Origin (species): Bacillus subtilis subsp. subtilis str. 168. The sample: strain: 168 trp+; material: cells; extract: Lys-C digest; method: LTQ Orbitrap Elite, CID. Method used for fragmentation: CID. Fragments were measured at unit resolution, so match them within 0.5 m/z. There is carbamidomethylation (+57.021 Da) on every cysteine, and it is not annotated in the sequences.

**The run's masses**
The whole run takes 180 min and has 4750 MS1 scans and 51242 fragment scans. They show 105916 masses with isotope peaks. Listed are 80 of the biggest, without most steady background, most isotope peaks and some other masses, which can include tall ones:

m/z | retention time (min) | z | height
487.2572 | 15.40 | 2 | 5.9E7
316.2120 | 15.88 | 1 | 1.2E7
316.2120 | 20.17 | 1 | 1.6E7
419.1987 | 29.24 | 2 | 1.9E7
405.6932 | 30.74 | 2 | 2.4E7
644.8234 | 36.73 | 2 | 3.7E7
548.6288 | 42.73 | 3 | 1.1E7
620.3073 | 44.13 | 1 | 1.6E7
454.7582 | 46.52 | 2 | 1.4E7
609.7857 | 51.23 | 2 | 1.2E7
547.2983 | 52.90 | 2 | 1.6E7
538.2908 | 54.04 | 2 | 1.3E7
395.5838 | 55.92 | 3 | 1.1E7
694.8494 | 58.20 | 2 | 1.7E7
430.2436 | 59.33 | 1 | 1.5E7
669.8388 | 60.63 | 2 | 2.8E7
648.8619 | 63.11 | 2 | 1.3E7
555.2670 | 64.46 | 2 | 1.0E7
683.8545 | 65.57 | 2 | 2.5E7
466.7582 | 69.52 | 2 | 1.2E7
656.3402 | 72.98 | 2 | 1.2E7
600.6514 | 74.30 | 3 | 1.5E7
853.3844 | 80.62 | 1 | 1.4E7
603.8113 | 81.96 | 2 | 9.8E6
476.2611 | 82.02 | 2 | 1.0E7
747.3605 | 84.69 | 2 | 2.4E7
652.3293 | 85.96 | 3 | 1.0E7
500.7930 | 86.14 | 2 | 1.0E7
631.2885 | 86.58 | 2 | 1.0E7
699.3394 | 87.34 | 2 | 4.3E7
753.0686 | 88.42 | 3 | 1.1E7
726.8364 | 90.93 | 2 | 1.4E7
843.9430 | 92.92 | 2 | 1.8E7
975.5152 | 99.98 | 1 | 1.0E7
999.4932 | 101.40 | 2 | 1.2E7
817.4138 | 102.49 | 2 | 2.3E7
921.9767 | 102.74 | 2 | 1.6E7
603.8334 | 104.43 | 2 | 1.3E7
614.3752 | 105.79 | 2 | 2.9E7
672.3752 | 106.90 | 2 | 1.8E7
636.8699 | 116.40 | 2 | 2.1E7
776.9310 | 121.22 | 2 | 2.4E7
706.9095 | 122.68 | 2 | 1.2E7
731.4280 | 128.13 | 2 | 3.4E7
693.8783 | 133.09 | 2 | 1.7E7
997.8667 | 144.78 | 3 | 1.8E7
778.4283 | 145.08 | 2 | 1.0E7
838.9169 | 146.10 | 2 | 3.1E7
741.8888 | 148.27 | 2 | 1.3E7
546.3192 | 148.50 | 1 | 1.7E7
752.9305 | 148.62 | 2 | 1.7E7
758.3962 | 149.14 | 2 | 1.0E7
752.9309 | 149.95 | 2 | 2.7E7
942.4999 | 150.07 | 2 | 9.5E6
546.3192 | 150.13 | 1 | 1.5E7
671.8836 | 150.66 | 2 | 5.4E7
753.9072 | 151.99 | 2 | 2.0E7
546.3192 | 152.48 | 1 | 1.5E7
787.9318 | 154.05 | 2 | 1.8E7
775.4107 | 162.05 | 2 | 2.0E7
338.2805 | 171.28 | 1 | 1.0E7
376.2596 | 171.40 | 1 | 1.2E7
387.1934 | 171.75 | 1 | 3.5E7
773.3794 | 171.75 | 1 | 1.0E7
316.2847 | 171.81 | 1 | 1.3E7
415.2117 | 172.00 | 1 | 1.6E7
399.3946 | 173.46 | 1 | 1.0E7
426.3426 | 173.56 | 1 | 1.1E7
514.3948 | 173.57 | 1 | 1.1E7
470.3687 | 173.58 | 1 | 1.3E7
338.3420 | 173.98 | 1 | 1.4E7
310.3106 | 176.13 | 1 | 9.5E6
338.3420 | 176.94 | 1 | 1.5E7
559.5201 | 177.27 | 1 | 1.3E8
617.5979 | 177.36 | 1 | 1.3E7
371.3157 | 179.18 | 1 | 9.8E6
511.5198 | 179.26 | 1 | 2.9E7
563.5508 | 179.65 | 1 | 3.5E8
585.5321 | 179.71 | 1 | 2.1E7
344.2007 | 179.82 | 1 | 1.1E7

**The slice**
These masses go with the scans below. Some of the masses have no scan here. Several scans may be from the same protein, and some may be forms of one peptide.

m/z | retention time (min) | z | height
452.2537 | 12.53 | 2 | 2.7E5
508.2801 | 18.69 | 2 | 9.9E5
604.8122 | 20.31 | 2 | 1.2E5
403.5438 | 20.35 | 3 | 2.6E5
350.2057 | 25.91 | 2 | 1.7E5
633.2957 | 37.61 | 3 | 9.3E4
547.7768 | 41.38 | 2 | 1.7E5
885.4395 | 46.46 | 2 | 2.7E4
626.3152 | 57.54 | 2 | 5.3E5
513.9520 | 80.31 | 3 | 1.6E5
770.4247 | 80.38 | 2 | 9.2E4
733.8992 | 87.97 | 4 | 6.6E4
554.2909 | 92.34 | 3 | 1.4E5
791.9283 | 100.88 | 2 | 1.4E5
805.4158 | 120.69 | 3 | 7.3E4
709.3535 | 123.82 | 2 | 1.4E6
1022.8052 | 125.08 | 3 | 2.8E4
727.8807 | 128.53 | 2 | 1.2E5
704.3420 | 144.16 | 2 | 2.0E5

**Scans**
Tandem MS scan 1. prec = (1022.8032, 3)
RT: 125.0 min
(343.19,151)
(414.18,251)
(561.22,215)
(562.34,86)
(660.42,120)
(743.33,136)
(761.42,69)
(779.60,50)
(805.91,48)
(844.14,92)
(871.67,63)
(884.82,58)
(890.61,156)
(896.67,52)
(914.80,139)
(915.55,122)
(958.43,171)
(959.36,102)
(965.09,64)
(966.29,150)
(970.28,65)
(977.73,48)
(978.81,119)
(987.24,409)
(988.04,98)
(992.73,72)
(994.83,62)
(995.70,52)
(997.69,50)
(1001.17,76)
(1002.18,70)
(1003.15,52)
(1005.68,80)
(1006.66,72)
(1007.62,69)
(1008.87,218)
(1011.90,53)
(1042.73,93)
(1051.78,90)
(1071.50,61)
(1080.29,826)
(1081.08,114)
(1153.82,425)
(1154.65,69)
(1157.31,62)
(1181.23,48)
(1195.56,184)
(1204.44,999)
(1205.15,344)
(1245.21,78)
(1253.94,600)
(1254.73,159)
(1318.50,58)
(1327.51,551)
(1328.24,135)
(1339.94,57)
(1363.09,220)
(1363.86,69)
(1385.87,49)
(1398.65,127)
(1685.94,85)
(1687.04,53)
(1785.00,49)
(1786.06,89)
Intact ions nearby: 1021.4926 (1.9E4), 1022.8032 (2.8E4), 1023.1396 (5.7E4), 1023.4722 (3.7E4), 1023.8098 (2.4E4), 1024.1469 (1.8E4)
Proposed peptide: [Carbamyl]-DIAAFVTFGEGSSNQGDFHEGANFAAVHK
Confidence: tentative, 40%
Runners-up: anything else - tentative, 60%
Protein: 2-oxoisovalerate dehydrogenase subunit alpha (bfmBAA, P37940), if the peptide is right
Identified fragments:
1327.51	y12
871.67	y16++
914.80	y17++
958.43	y18++
987.24	y19++
1051.78	y20++
1080.29	y21++
1153.82	y22++
1204.44	y23++
1253.94	y24++
1363.09	y26++
970.28	y28+++
343.19	b3
414.18	b4
561.22	b5
660.42	b6
761.42	b7
1042.73	y20-H2O++
743.33	b7-H2O
562.34	b5 13C

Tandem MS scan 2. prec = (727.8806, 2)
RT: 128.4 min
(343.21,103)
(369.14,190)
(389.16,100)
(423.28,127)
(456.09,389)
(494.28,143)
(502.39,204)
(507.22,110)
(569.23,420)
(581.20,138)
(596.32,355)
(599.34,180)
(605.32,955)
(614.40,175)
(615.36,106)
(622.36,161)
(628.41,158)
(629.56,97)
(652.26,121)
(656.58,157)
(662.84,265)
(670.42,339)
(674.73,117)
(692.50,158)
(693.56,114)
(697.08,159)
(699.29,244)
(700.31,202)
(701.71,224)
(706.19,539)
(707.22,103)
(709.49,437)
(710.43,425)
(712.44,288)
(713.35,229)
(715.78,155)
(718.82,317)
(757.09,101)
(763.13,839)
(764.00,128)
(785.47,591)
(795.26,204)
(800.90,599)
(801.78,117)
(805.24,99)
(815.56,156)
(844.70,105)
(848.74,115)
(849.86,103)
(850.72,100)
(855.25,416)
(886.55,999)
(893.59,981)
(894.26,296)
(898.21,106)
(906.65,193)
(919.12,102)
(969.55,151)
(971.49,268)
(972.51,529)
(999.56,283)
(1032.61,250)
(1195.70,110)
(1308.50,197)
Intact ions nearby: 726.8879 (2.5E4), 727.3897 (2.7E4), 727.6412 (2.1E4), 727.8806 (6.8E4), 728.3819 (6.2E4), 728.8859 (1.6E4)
Proposed peptide: [Carbamyl]-SDPLLTYQAYLK
Confidence: good, 90%
Protein: 2-oxoisovalerate dehydrogenase subunit alpha (bfmBAA, P37940)
Identified fragments:
423.28	y3
494.28	y4
622.36	y5
785.47	y6
886.55	y7
999.56	y8
343.21	b3
569.23	b5
670.42	b6
1032.61	b9
1195.70	b10
605.32	y10++ or y5-NH3
718.82	precursor-H2O++

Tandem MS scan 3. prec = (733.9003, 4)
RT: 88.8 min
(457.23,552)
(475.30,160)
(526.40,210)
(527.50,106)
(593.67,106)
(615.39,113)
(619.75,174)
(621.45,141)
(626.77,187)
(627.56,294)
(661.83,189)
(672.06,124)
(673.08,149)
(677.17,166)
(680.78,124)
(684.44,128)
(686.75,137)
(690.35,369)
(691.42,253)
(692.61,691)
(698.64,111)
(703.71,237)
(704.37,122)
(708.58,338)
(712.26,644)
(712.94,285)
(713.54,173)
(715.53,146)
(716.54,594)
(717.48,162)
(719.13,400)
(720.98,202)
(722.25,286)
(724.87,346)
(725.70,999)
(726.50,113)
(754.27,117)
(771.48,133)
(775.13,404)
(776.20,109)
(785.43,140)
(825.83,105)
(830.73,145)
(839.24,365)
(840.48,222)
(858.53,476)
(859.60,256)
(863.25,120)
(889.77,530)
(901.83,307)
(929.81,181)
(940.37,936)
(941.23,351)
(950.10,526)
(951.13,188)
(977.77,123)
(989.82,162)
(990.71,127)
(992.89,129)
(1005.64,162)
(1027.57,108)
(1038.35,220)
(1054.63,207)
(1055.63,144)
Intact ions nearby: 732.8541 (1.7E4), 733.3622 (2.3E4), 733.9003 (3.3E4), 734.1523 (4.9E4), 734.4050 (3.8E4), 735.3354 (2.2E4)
Proposed peptide: [Carbamyl]-NRIVTGSSPVTTQVPHAVGIALAGRMEK
Confidence: fair, 65%
Runners-up: anything else - speculative, 35%
Protein: 2-oxoisovalerate dehydrogenase subunit alpha (bfmBAA, P37940), if the peptide is right
Identified fragments:
725.70	y14++
775.13	y15++
839.24	y16++
889.77	y17++
940.37	y18++
989.82	y19++
1038.35	y20++
692.61	y20+++
526.40	b4
627.56	b5
684.44	b6
771.48	b7
858.53	b8
1054.63	b10
1055.63	b10 13C

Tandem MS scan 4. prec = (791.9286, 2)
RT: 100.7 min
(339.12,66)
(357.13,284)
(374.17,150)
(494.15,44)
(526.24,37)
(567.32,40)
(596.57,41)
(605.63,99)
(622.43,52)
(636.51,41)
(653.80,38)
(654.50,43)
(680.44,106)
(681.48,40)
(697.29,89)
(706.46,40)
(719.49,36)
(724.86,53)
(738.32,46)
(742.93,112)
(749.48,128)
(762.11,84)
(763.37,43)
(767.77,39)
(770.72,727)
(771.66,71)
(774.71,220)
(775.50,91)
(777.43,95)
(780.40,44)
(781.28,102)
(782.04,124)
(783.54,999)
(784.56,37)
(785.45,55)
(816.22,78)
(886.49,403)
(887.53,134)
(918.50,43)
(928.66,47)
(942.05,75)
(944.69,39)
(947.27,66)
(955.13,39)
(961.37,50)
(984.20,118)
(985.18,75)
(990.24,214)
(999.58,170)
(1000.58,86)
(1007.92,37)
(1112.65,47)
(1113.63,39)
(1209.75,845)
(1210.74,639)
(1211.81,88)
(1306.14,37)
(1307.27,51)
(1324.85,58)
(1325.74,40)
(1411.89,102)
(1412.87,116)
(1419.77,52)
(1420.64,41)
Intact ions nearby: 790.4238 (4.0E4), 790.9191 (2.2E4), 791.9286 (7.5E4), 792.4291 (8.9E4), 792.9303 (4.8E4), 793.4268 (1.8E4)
Against scan 2, this peptide measures about 128.10 Da heavier. Recurring here: that scan's y5, y6, y7 and y8.
Proposed peptide: [Carbamyl]-KSDPLLTYQAYLK
Confidence: good, 85%
Runners-up: anything else - speculative, 15%
Protein: 2-oxoisovalerate dehydrogenase subunit alpha (bfmBAA, P37940)
Identified fragments:
622.43	y5
785.45	y6
886.49	y7
999.58	y8
1112.65	y9
1209.75	y10
605.63	y10++
1324.85	y11
1411.89	y12
706.46	y12++
374.17	b3
357.13	b3-NH3
567.32	b5-NH3
680.44	b6-NH3
780.40	b7-H2O
1419.77	b12-NH3
681.48	b6-NH3 13C
887.53	y7 13C
1000.58	y8 13C
1113.63	y9 13C
1210.74	y10 13C
1325.74	y11 13C
1420.64	b12-NH3 13C

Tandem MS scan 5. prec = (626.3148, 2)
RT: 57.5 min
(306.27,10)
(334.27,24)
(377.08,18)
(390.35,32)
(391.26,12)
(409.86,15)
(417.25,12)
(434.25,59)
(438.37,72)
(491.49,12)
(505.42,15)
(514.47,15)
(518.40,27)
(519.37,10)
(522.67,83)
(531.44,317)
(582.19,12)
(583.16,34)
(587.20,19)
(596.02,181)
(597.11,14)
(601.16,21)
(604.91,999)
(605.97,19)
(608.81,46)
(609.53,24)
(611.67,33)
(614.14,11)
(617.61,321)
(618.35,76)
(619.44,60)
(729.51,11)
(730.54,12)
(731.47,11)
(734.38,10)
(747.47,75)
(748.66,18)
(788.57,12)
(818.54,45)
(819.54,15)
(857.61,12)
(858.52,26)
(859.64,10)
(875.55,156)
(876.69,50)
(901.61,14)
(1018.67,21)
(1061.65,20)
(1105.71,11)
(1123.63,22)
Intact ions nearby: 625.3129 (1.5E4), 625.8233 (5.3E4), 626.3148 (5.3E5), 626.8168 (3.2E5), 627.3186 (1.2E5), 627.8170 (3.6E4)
Proposed peptide: [Carbamyl]-FWGAQTQRSK
Confidence: good, 85%
Runners-up: anything else - speculative, 15%
Protein: Fumarate hydratase class II (fumC, P07343)
Identified fragments:
390.35	y3
518.40	y4
747.47	y6
818.54	y7
875.55	y8
438.37	y8++
1061.65	y9
531.44	y9++
434.25	b3
1018.67	b8
858.52	y8-NH3
522.67	y9-H2O++
617.61	precursor-H2O++
519.37	y4 13C
748.66	y6 13C
819.54	y7 13C
859.64	y8-NH3 13C
876.69	y8 13C

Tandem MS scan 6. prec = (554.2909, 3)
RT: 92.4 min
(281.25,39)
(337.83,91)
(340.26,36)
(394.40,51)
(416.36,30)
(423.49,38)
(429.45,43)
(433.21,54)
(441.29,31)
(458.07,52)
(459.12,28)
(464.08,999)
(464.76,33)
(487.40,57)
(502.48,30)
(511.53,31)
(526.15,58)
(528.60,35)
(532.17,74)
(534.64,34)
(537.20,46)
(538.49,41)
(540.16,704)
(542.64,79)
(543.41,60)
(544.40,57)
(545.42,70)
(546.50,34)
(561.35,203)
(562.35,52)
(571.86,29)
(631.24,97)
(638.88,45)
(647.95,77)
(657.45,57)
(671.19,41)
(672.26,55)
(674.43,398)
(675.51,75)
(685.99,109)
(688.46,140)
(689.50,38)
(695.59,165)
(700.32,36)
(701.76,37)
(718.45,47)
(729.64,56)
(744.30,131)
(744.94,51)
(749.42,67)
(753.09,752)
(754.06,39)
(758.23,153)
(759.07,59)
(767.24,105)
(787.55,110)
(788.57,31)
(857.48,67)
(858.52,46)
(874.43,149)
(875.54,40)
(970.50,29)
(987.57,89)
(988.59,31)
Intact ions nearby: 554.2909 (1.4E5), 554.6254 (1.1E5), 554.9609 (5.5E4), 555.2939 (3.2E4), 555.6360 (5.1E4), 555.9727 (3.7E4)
Proposed peptide: [Carbamyl]-IDERMWLLNRSGK
Confidence: good, 90%
Protein: 2-oxoisovalerate dehydrogenase subunit alpha (bfmBAA, P37940)
Identified fragments:
561.35	y5
674.43	y6
337.83	y6++
787.55	y7
394.40	y7++
487.40	y8++
631.24	y10++
695.59	y11++
464.08	y11+++
753.09	y12++
688.46	b5
874.43	b6
987.57	b7
685.99	b10++
758.23	b12++
562.35	y5 13C
675.51	y6 13C
689.50	b5 13C
788.57	y7 13C
875.54	b6 13C
988.59	b7 13C

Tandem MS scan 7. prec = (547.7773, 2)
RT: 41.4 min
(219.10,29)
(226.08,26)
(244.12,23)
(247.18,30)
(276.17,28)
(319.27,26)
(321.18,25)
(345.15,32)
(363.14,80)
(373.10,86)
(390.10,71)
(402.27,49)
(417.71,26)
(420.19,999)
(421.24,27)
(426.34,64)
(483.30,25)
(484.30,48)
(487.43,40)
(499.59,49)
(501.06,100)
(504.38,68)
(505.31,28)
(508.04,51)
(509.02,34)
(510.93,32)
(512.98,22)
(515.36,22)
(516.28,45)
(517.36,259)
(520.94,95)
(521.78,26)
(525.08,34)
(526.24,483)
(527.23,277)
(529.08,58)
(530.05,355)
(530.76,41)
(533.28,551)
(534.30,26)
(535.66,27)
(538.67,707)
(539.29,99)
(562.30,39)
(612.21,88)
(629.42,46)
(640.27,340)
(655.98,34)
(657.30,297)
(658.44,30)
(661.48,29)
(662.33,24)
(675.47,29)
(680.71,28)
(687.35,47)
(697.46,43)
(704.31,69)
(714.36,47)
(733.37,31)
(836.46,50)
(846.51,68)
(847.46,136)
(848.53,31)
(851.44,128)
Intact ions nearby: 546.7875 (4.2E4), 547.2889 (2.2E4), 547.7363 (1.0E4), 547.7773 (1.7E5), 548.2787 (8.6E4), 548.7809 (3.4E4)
Proposed peptide: ENFK[Carbamyl]IGSEK
Confidence: good, 90%
Protein: Fumarate hydratase class II (fumC, P07343)
Identified fragments:
276.17	y2
420.19	y4
533.28	y5
851.44	y7
244.12	b2
562.30	b4
675.47	b5
345.15	y3-H2O
402.27	y4-H2O
515.36	y5-H2O
516.28	y5-NH3
687.35	y6-NH3
226.08	b2-H2O
373.10	b3-H2O
657.30	b5-H2O
714.36	b6-H2O
363.14	y3 or a3
538.67	precursor-H2O++
421.24	y4 13C
658.44	b5-H2O 13C

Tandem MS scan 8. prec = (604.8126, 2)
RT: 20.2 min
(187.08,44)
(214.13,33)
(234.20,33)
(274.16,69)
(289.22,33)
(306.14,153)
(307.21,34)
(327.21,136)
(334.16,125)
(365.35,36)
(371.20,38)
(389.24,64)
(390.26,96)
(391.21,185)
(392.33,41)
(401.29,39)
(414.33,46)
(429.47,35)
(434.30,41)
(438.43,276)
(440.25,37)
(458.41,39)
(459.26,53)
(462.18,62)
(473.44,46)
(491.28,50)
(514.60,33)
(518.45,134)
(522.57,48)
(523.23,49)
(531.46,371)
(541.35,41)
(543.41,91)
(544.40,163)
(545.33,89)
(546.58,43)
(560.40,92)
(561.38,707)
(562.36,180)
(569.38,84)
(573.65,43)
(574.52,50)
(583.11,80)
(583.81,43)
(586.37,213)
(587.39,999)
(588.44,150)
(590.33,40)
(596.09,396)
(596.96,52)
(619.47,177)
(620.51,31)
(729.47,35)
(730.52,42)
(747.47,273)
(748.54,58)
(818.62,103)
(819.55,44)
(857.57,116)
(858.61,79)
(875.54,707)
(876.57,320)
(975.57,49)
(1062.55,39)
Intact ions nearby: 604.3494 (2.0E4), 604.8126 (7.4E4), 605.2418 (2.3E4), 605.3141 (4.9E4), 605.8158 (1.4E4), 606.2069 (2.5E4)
Compared with scan 5, this peptide measures about 43.00 Da lighter. Shared peaks include that scan's y3, y4, y6, y7, y8, y8++ and y9++. Moved by the same mass: that scan's b3 to 391.21, b8 to 975.57.
Proposed peptide: FWGAQTQRSK
Confidence: firm, 99%
Protein: Fumarate hydratase class II (fumC, P07343)
Identified fragments:
234.20	y2
390.26	y3
518.45	y4
619.47	y5
747.47	y6
818.62	y7
875.54	y8
438.43	y8++
531.46	y9++
334.16	b2
391.21	b3
462.18	b4
590.33	b5
975.57	b8
1062.55	b9
729.47	y6-H2O
730.52	y6-NH3
857.57	y8-H2O
306.14	a2
434.30	a4
596.09	precursor-H2O++
392.33	b3 13C
620.51	y5 13C
748.54	y6 13C
876.57	y8 13C

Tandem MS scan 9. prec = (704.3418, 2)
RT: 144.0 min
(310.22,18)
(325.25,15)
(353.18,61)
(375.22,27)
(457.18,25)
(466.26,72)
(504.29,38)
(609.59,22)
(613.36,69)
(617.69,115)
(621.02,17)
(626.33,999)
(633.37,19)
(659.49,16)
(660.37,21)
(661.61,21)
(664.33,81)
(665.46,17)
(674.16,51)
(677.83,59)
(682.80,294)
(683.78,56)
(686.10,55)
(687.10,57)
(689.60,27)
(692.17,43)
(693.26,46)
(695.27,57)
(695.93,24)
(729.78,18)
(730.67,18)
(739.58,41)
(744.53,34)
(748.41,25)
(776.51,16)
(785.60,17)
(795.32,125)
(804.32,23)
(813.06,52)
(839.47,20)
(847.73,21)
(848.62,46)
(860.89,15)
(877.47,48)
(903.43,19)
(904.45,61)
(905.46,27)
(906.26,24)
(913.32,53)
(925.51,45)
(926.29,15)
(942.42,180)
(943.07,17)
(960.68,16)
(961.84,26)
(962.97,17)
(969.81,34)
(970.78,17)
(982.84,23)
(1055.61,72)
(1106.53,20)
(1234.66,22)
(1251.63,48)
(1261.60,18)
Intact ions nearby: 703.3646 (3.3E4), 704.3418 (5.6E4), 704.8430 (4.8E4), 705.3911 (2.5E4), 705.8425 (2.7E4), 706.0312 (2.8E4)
Proposed peptide: [Carbamyl]-LPVIFMCENNK
Confidence: good, 90%
Protein: 2-oxoisovalerate dehydrogenase subunit alpha (bfmBAA, P37940)
Identified fragments:
375.22	y3
504.29	y4
664.33	y5
795.32	y6
942.42	y7
1055.61	y8
1251.63	y10
626.33	y10++
353.18	b3
466.26	b4
613.36	b5
744.53	b6
904.45	b7
1261.60	b10
1234.66	y10-NH3
325.25	a3
617.69	y10-H2O++ or y10-NH3++
665.46	y5 13C
905.46	b7 13C

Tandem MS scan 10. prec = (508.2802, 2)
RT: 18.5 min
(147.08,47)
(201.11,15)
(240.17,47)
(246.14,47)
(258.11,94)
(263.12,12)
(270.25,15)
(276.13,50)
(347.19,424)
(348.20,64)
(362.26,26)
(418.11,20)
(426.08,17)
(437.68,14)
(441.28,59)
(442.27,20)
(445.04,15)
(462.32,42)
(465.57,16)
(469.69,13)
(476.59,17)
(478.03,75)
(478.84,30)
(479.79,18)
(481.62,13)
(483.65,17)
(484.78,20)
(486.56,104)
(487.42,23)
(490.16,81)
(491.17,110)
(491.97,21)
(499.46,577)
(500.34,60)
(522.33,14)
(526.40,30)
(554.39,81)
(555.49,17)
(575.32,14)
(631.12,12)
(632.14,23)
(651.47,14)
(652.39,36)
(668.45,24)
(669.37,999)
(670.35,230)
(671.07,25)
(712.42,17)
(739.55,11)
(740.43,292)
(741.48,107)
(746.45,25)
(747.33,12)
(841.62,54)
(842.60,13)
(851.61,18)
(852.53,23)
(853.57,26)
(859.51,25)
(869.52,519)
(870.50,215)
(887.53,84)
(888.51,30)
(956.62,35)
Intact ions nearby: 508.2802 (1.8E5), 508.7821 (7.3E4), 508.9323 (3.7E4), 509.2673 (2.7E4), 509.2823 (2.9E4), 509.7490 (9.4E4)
Proposed peptide: RLGNLDAEK
Confidence: firm, 99%
Protein: Fumarate hydratase class II (fumC, P07343)
Identified fragments:
147.08	y1
276.13	y2
347.19	y3
462.32	y4
746.45	y7
859.51	y8
441.28	b4
554.39	b5
669.37	b6
740.43	b7
869.52	b8
258.11	y2-H2O
652.39	b6-NH3
852.53	b8-NH3
526.40	a5
499.46	precursor-H2O++
442.27	b4 13C
555.49	b5 13C
670.35	b6 13C
741.48	b7 13C
747.33	y7 13C
870.50	b8 13C

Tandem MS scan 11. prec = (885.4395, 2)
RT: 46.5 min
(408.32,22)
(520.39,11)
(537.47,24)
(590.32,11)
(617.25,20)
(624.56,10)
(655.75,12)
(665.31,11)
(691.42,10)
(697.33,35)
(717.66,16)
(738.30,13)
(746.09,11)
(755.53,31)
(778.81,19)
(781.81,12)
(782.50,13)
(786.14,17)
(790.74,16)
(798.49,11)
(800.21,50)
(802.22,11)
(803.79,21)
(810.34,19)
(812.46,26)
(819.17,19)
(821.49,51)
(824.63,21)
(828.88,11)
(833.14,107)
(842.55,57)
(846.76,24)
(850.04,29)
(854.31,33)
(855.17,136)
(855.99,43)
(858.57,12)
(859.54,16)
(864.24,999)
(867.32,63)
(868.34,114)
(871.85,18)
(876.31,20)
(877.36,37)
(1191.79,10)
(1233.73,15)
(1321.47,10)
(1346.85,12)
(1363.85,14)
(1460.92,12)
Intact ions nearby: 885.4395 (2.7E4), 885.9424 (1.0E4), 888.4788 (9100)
Proposed peptide: [Carbamyl]-FWGAQTQRSKENFK
Confidence: tentative, 40%
Runners-up: anything else - tentative, 60%
Protein: Fumarate hydratase class II (fumC, P07343), if the peptide is right
Identified fragments:
408.32	y3
537.47	y4
697.33	y12++
812.46	b13++
876.31	precursor-H2O++

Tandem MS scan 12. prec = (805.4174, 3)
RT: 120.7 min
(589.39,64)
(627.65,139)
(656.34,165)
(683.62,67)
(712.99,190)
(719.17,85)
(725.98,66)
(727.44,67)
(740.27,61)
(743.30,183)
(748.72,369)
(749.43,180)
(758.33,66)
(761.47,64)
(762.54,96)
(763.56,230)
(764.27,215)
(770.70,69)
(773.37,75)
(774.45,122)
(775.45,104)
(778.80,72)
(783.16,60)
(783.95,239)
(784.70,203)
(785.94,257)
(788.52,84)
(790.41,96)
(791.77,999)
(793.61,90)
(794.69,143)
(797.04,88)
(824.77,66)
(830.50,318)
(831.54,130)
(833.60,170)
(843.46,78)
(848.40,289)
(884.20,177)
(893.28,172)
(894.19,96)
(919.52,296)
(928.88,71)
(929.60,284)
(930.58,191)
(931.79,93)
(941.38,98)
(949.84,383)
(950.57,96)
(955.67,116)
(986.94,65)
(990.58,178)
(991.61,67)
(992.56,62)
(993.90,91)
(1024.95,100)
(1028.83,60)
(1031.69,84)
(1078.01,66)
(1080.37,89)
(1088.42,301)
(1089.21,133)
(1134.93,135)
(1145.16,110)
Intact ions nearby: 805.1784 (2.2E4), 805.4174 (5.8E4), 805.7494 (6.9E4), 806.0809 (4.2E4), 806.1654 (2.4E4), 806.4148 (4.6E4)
Proposed peptide: RLGNLDAEK[Carbamyl]AEAIAAVCDDVLK
Confidence: fair, 70%
Runners-up: [Carbamyl]-RLGNLDAEKAEAIAAVCDDVLK - speculative, 15%; anything else - speculative, 15%
Positional isomers that this scan does not fully resolve.
Protein: Fumarate hydratase class II (fumC, P07343)
Identified fragments (top candidate):
589.39	y5
749.43	y6
848.40	y7
919.52	y8
990.58	y9
773.37	y14++
656.34	b12++
712.99	b13++
748.72	b14++
783.95	b15++
833.60	b16++
1028.83	b19++
1078.01	b20++
1134.93	b21++
830.50	y7-H2O
831.54	y7-H2O 13C
991.61	y9 13C

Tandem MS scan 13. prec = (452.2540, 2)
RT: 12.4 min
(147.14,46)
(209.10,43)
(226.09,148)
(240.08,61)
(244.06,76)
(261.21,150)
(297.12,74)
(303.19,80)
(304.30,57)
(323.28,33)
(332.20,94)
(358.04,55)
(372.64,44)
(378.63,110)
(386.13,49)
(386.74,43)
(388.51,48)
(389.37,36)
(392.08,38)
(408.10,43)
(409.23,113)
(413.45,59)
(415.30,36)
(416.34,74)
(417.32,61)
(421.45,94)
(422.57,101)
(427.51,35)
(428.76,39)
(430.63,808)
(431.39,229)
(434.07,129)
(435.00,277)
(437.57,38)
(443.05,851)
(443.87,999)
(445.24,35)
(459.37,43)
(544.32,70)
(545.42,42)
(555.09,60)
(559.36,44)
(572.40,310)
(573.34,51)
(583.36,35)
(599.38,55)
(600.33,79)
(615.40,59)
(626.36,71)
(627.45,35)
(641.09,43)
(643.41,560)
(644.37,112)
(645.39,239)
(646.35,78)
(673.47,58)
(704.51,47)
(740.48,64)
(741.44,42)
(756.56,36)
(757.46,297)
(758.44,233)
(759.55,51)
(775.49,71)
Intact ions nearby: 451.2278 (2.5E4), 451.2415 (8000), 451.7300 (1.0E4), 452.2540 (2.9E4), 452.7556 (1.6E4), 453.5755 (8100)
Proposed peptide: [Carbamyl]-RSTALANK
Confidence: good, 85%
Runners-up: anything else - speculative, 15%
Protein: Fumarate hydratase class II (fumC, P07343)
Identified fragments:
147.14	y1
261.21	y2
332.20	y3
445.24	y4
704.51	y7
459.37	b4
572.40	b5
643.41	b6
757.46	b7
599.38	y6-H2O
626.36	b6-NH3
740.48	b7-NH3
544.32	a5
615.40	a6
443.05	precursor-H2O++
573.34	b5 13C
627.45	b6-NH3 13C
644.37	b6 13C

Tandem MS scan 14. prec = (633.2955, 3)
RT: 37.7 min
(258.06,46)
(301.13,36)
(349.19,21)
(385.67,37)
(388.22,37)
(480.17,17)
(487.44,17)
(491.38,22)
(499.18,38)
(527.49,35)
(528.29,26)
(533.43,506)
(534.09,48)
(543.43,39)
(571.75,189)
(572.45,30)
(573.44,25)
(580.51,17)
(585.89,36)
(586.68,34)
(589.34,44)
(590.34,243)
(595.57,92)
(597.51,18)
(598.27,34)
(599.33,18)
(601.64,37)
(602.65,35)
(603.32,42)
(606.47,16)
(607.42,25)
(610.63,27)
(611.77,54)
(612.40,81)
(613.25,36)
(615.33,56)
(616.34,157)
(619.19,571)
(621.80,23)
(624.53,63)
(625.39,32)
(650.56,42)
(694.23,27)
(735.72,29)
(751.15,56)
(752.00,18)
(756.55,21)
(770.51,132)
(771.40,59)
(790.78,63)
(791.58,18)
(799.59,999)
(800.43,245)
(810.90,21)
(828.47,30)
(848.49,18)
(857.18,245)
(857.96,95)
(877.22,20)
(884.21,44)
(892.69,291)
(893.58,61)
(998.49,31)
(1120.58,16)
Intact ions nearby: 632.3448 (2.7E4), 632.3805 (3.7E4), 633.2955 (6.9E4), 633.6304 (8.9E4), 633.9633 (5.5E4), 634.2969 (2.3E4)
Proposed peptide: [Carbamyl]-AADPNSGGRQMPGHFGQK
Confidence: good, 85%
Runners-up: anything else - speculative, 15%
Protein: 2-oxoisovalerate dehydrogenase subunit alpha (bfmBAA, P37940)
Identified fragments:
616.34	y5
770.51	y7
621.80	y11++
650.56	y12++
751.15	y14++
799.59	y15++
533.43	y15+++
857.18	y16++
571.75	y16+++
892.69	y17++
595.57	y17+++
301.13	b3
499.18	b10++
598.27	y5-H2O
771.40	y7 13C

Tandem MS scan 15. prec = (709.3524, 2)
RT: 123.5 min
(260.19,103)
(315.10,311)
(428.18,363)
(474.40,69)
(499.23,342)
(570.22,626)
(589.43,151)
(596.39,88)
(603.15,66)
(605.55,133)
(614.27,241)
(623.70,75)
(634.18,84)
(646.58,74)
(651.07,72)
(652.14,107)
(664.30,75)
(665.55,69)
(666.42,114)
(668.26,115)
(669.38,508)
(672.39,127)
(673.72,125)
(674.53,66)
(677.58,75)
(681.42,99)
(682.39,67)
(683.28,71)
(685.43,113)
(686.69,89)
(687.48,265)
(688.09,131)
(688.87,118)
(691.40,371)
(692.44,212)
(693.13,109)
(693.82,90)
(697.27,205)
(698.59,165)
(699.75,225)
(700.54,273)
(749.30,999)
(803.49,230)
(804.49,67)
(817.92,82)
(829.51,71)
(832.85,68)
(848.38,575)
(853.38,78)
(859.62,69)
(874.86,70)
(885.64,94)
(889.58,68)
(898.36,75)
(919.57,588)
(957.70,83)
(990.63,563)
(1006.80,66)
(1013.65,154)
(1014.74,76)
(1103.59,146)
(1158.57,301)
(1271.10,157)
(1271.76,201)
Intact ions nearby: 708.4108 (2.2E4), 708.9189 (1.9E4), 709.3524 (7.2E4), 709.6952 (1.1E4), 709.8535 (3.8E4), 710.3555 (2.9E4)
Proposed peptide: [Carbamyl]-AEAIAAVCDDVLK
Confidence: good, 85%
Runners-up: anything else - speculative, 15%
Protein: Fumarate hydratase class II (fumC, P07343)
Identified fragments:
260.19	y2
474.40	y4
589.43	y5
749.30	y6
848.38	y7
919.57	y8
990.63	y9
1103.59	y10
315.10	b3
428.18	b4
499.23	b5
570.22	b6
669.38	b7
829.51	b8
1158.57	b11
1271.76	b12
700.54	precursor-H2O++

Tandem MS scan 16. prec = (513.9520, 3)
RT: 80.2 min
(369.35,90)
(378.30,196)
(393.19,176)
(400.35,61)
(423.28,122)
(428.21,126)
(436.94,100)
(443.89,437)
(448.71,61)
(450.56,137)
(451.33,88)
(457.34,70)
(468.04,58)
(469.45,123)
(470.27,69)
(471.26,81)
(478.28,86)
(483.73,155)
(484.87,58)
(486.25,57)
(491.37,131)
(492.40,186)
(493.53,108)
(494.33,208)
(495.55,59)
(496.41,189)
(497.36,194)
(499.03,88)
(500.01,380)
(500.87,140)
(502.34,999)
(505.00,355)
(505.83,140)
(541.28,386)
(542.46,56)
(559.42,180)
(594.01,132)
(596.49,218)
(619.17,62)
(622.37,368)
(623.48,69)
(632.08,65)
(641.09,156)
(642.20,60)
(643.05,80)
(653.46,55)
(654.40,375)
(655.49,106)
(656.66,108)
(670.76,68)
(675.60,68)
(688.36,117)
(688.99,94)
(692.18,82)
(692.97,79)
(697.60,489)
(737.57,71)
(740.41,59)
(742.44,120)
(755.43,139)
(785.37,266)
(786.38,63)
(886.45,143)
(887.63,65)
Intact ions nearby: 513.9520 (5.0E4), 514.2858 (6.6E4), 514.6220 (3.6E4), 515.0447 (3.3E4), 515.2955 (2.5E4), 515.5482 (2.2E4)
Relative to scan 4, the neutral mass is about 43.01 Da lighter. The peaks in common include scan 4's y5, y6 and y7.
Proposed peptide: KSDPLLTYQAYLK
Confidence: firm, 99%
Protein: 2-oxoisovalerate dehydrogenase subunit alpha (bfmBAA, P37940)
Identified fragments:
423.28	y3
494.33	y4
622.37	y5
785.37	y6
393.19	y6++
886.45	y7
443.89	y7++
500.01	y8++
428.21	b4
541.28	b5
654.40	b6
755.43	b7
378.30	b7++
559.42	b10++
641.09	b11++
697.60	b12++
369.35	b7-H2O++
542.46	b5 13C
623.48	y5 13C
655.49	b6 13C
786.38	y6 13C
887.63	y7 13C

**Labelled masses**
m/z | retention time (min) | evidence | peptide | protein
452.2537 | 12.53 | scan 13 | [Carbamyl]-RSTALANK | fumC
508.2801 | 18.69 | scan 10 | RLGNLDAEK | fumC
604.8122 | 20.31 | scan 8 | FWGAQTQRSK | fumC
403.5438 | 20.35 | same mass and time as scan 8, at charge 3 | FWGAQTQRSK | fumC
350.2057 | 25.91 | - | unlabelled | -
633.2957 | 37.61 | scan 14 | [Carbamyl]-AADPNSGGRQMPGHFGQK | bfmBAA
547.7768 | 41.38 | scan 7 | ENFK[Carbamyl]IGSEK | fumC
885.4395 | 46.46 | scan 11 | [Carbamyl]-FWGAQTQRSKENFK (only a guess) | fumC, if the peptide is right
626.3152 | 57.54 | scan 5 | [Carbamyl]-FWGAQTQRSK | fumC
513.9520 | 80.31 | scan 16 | KSDPLLTYQAYLK | bfmBAA
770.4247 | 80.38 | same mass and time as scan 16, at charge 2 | KSDPLLTYQAYLK | bfmBAA
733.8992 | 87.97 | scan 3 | [Carbamyl]-NRIVTGSSPVTTQVPHAVGIALAGRMEK (uncertain) | bfmBAA, if the peptide is right
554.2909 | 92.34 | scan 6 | [Carbamyl]-IDERMWLLNRSGK | bfmBAA
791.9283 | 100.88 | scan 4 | [Carbamyl]-KSDPLLTYQAYLK | bfmBAA
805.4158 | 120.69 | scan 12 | RLGNLDAEK[Carbamyl]AEAIAAVCDDVLK (site uncertain) | fumC
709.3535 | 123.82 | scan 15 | [Carbamyl]-AEAIAAVCDDVLK | fumC
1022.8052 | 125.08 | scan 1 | [Carbamyl]-DIAAFVTFGEGSSNQGDFHEGANFAAVHK (only a guess) | bfmBAA, if the peptide is right
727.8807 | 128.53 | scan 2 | [Carbamyl]-SDPLLTYQAYLK | bfmBAA
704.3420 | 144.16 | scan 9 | [Carbamyl]-LPVIFMCENNK | bfmBAA

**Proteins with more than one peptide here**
- Scans 2, 4, 6, 9, 14 and 16: 5 peptides of 2-oxoisovalerate dehydrogenase subunit alpha (bfmBAA, P37940). These scans cover residues 29-41, 97-114, 174-184 and 272-284 of its 330 residues. Scans 1 and 3 may belong here too.
- Scans 5, 7, 8, 10, 12, 13 and 15: 6 peptides of Fumarate hydratase class II (fumC, P07343). These scans cover residues 20-38 and 52-81 of its 462 residues. Scan 11 may belong here too.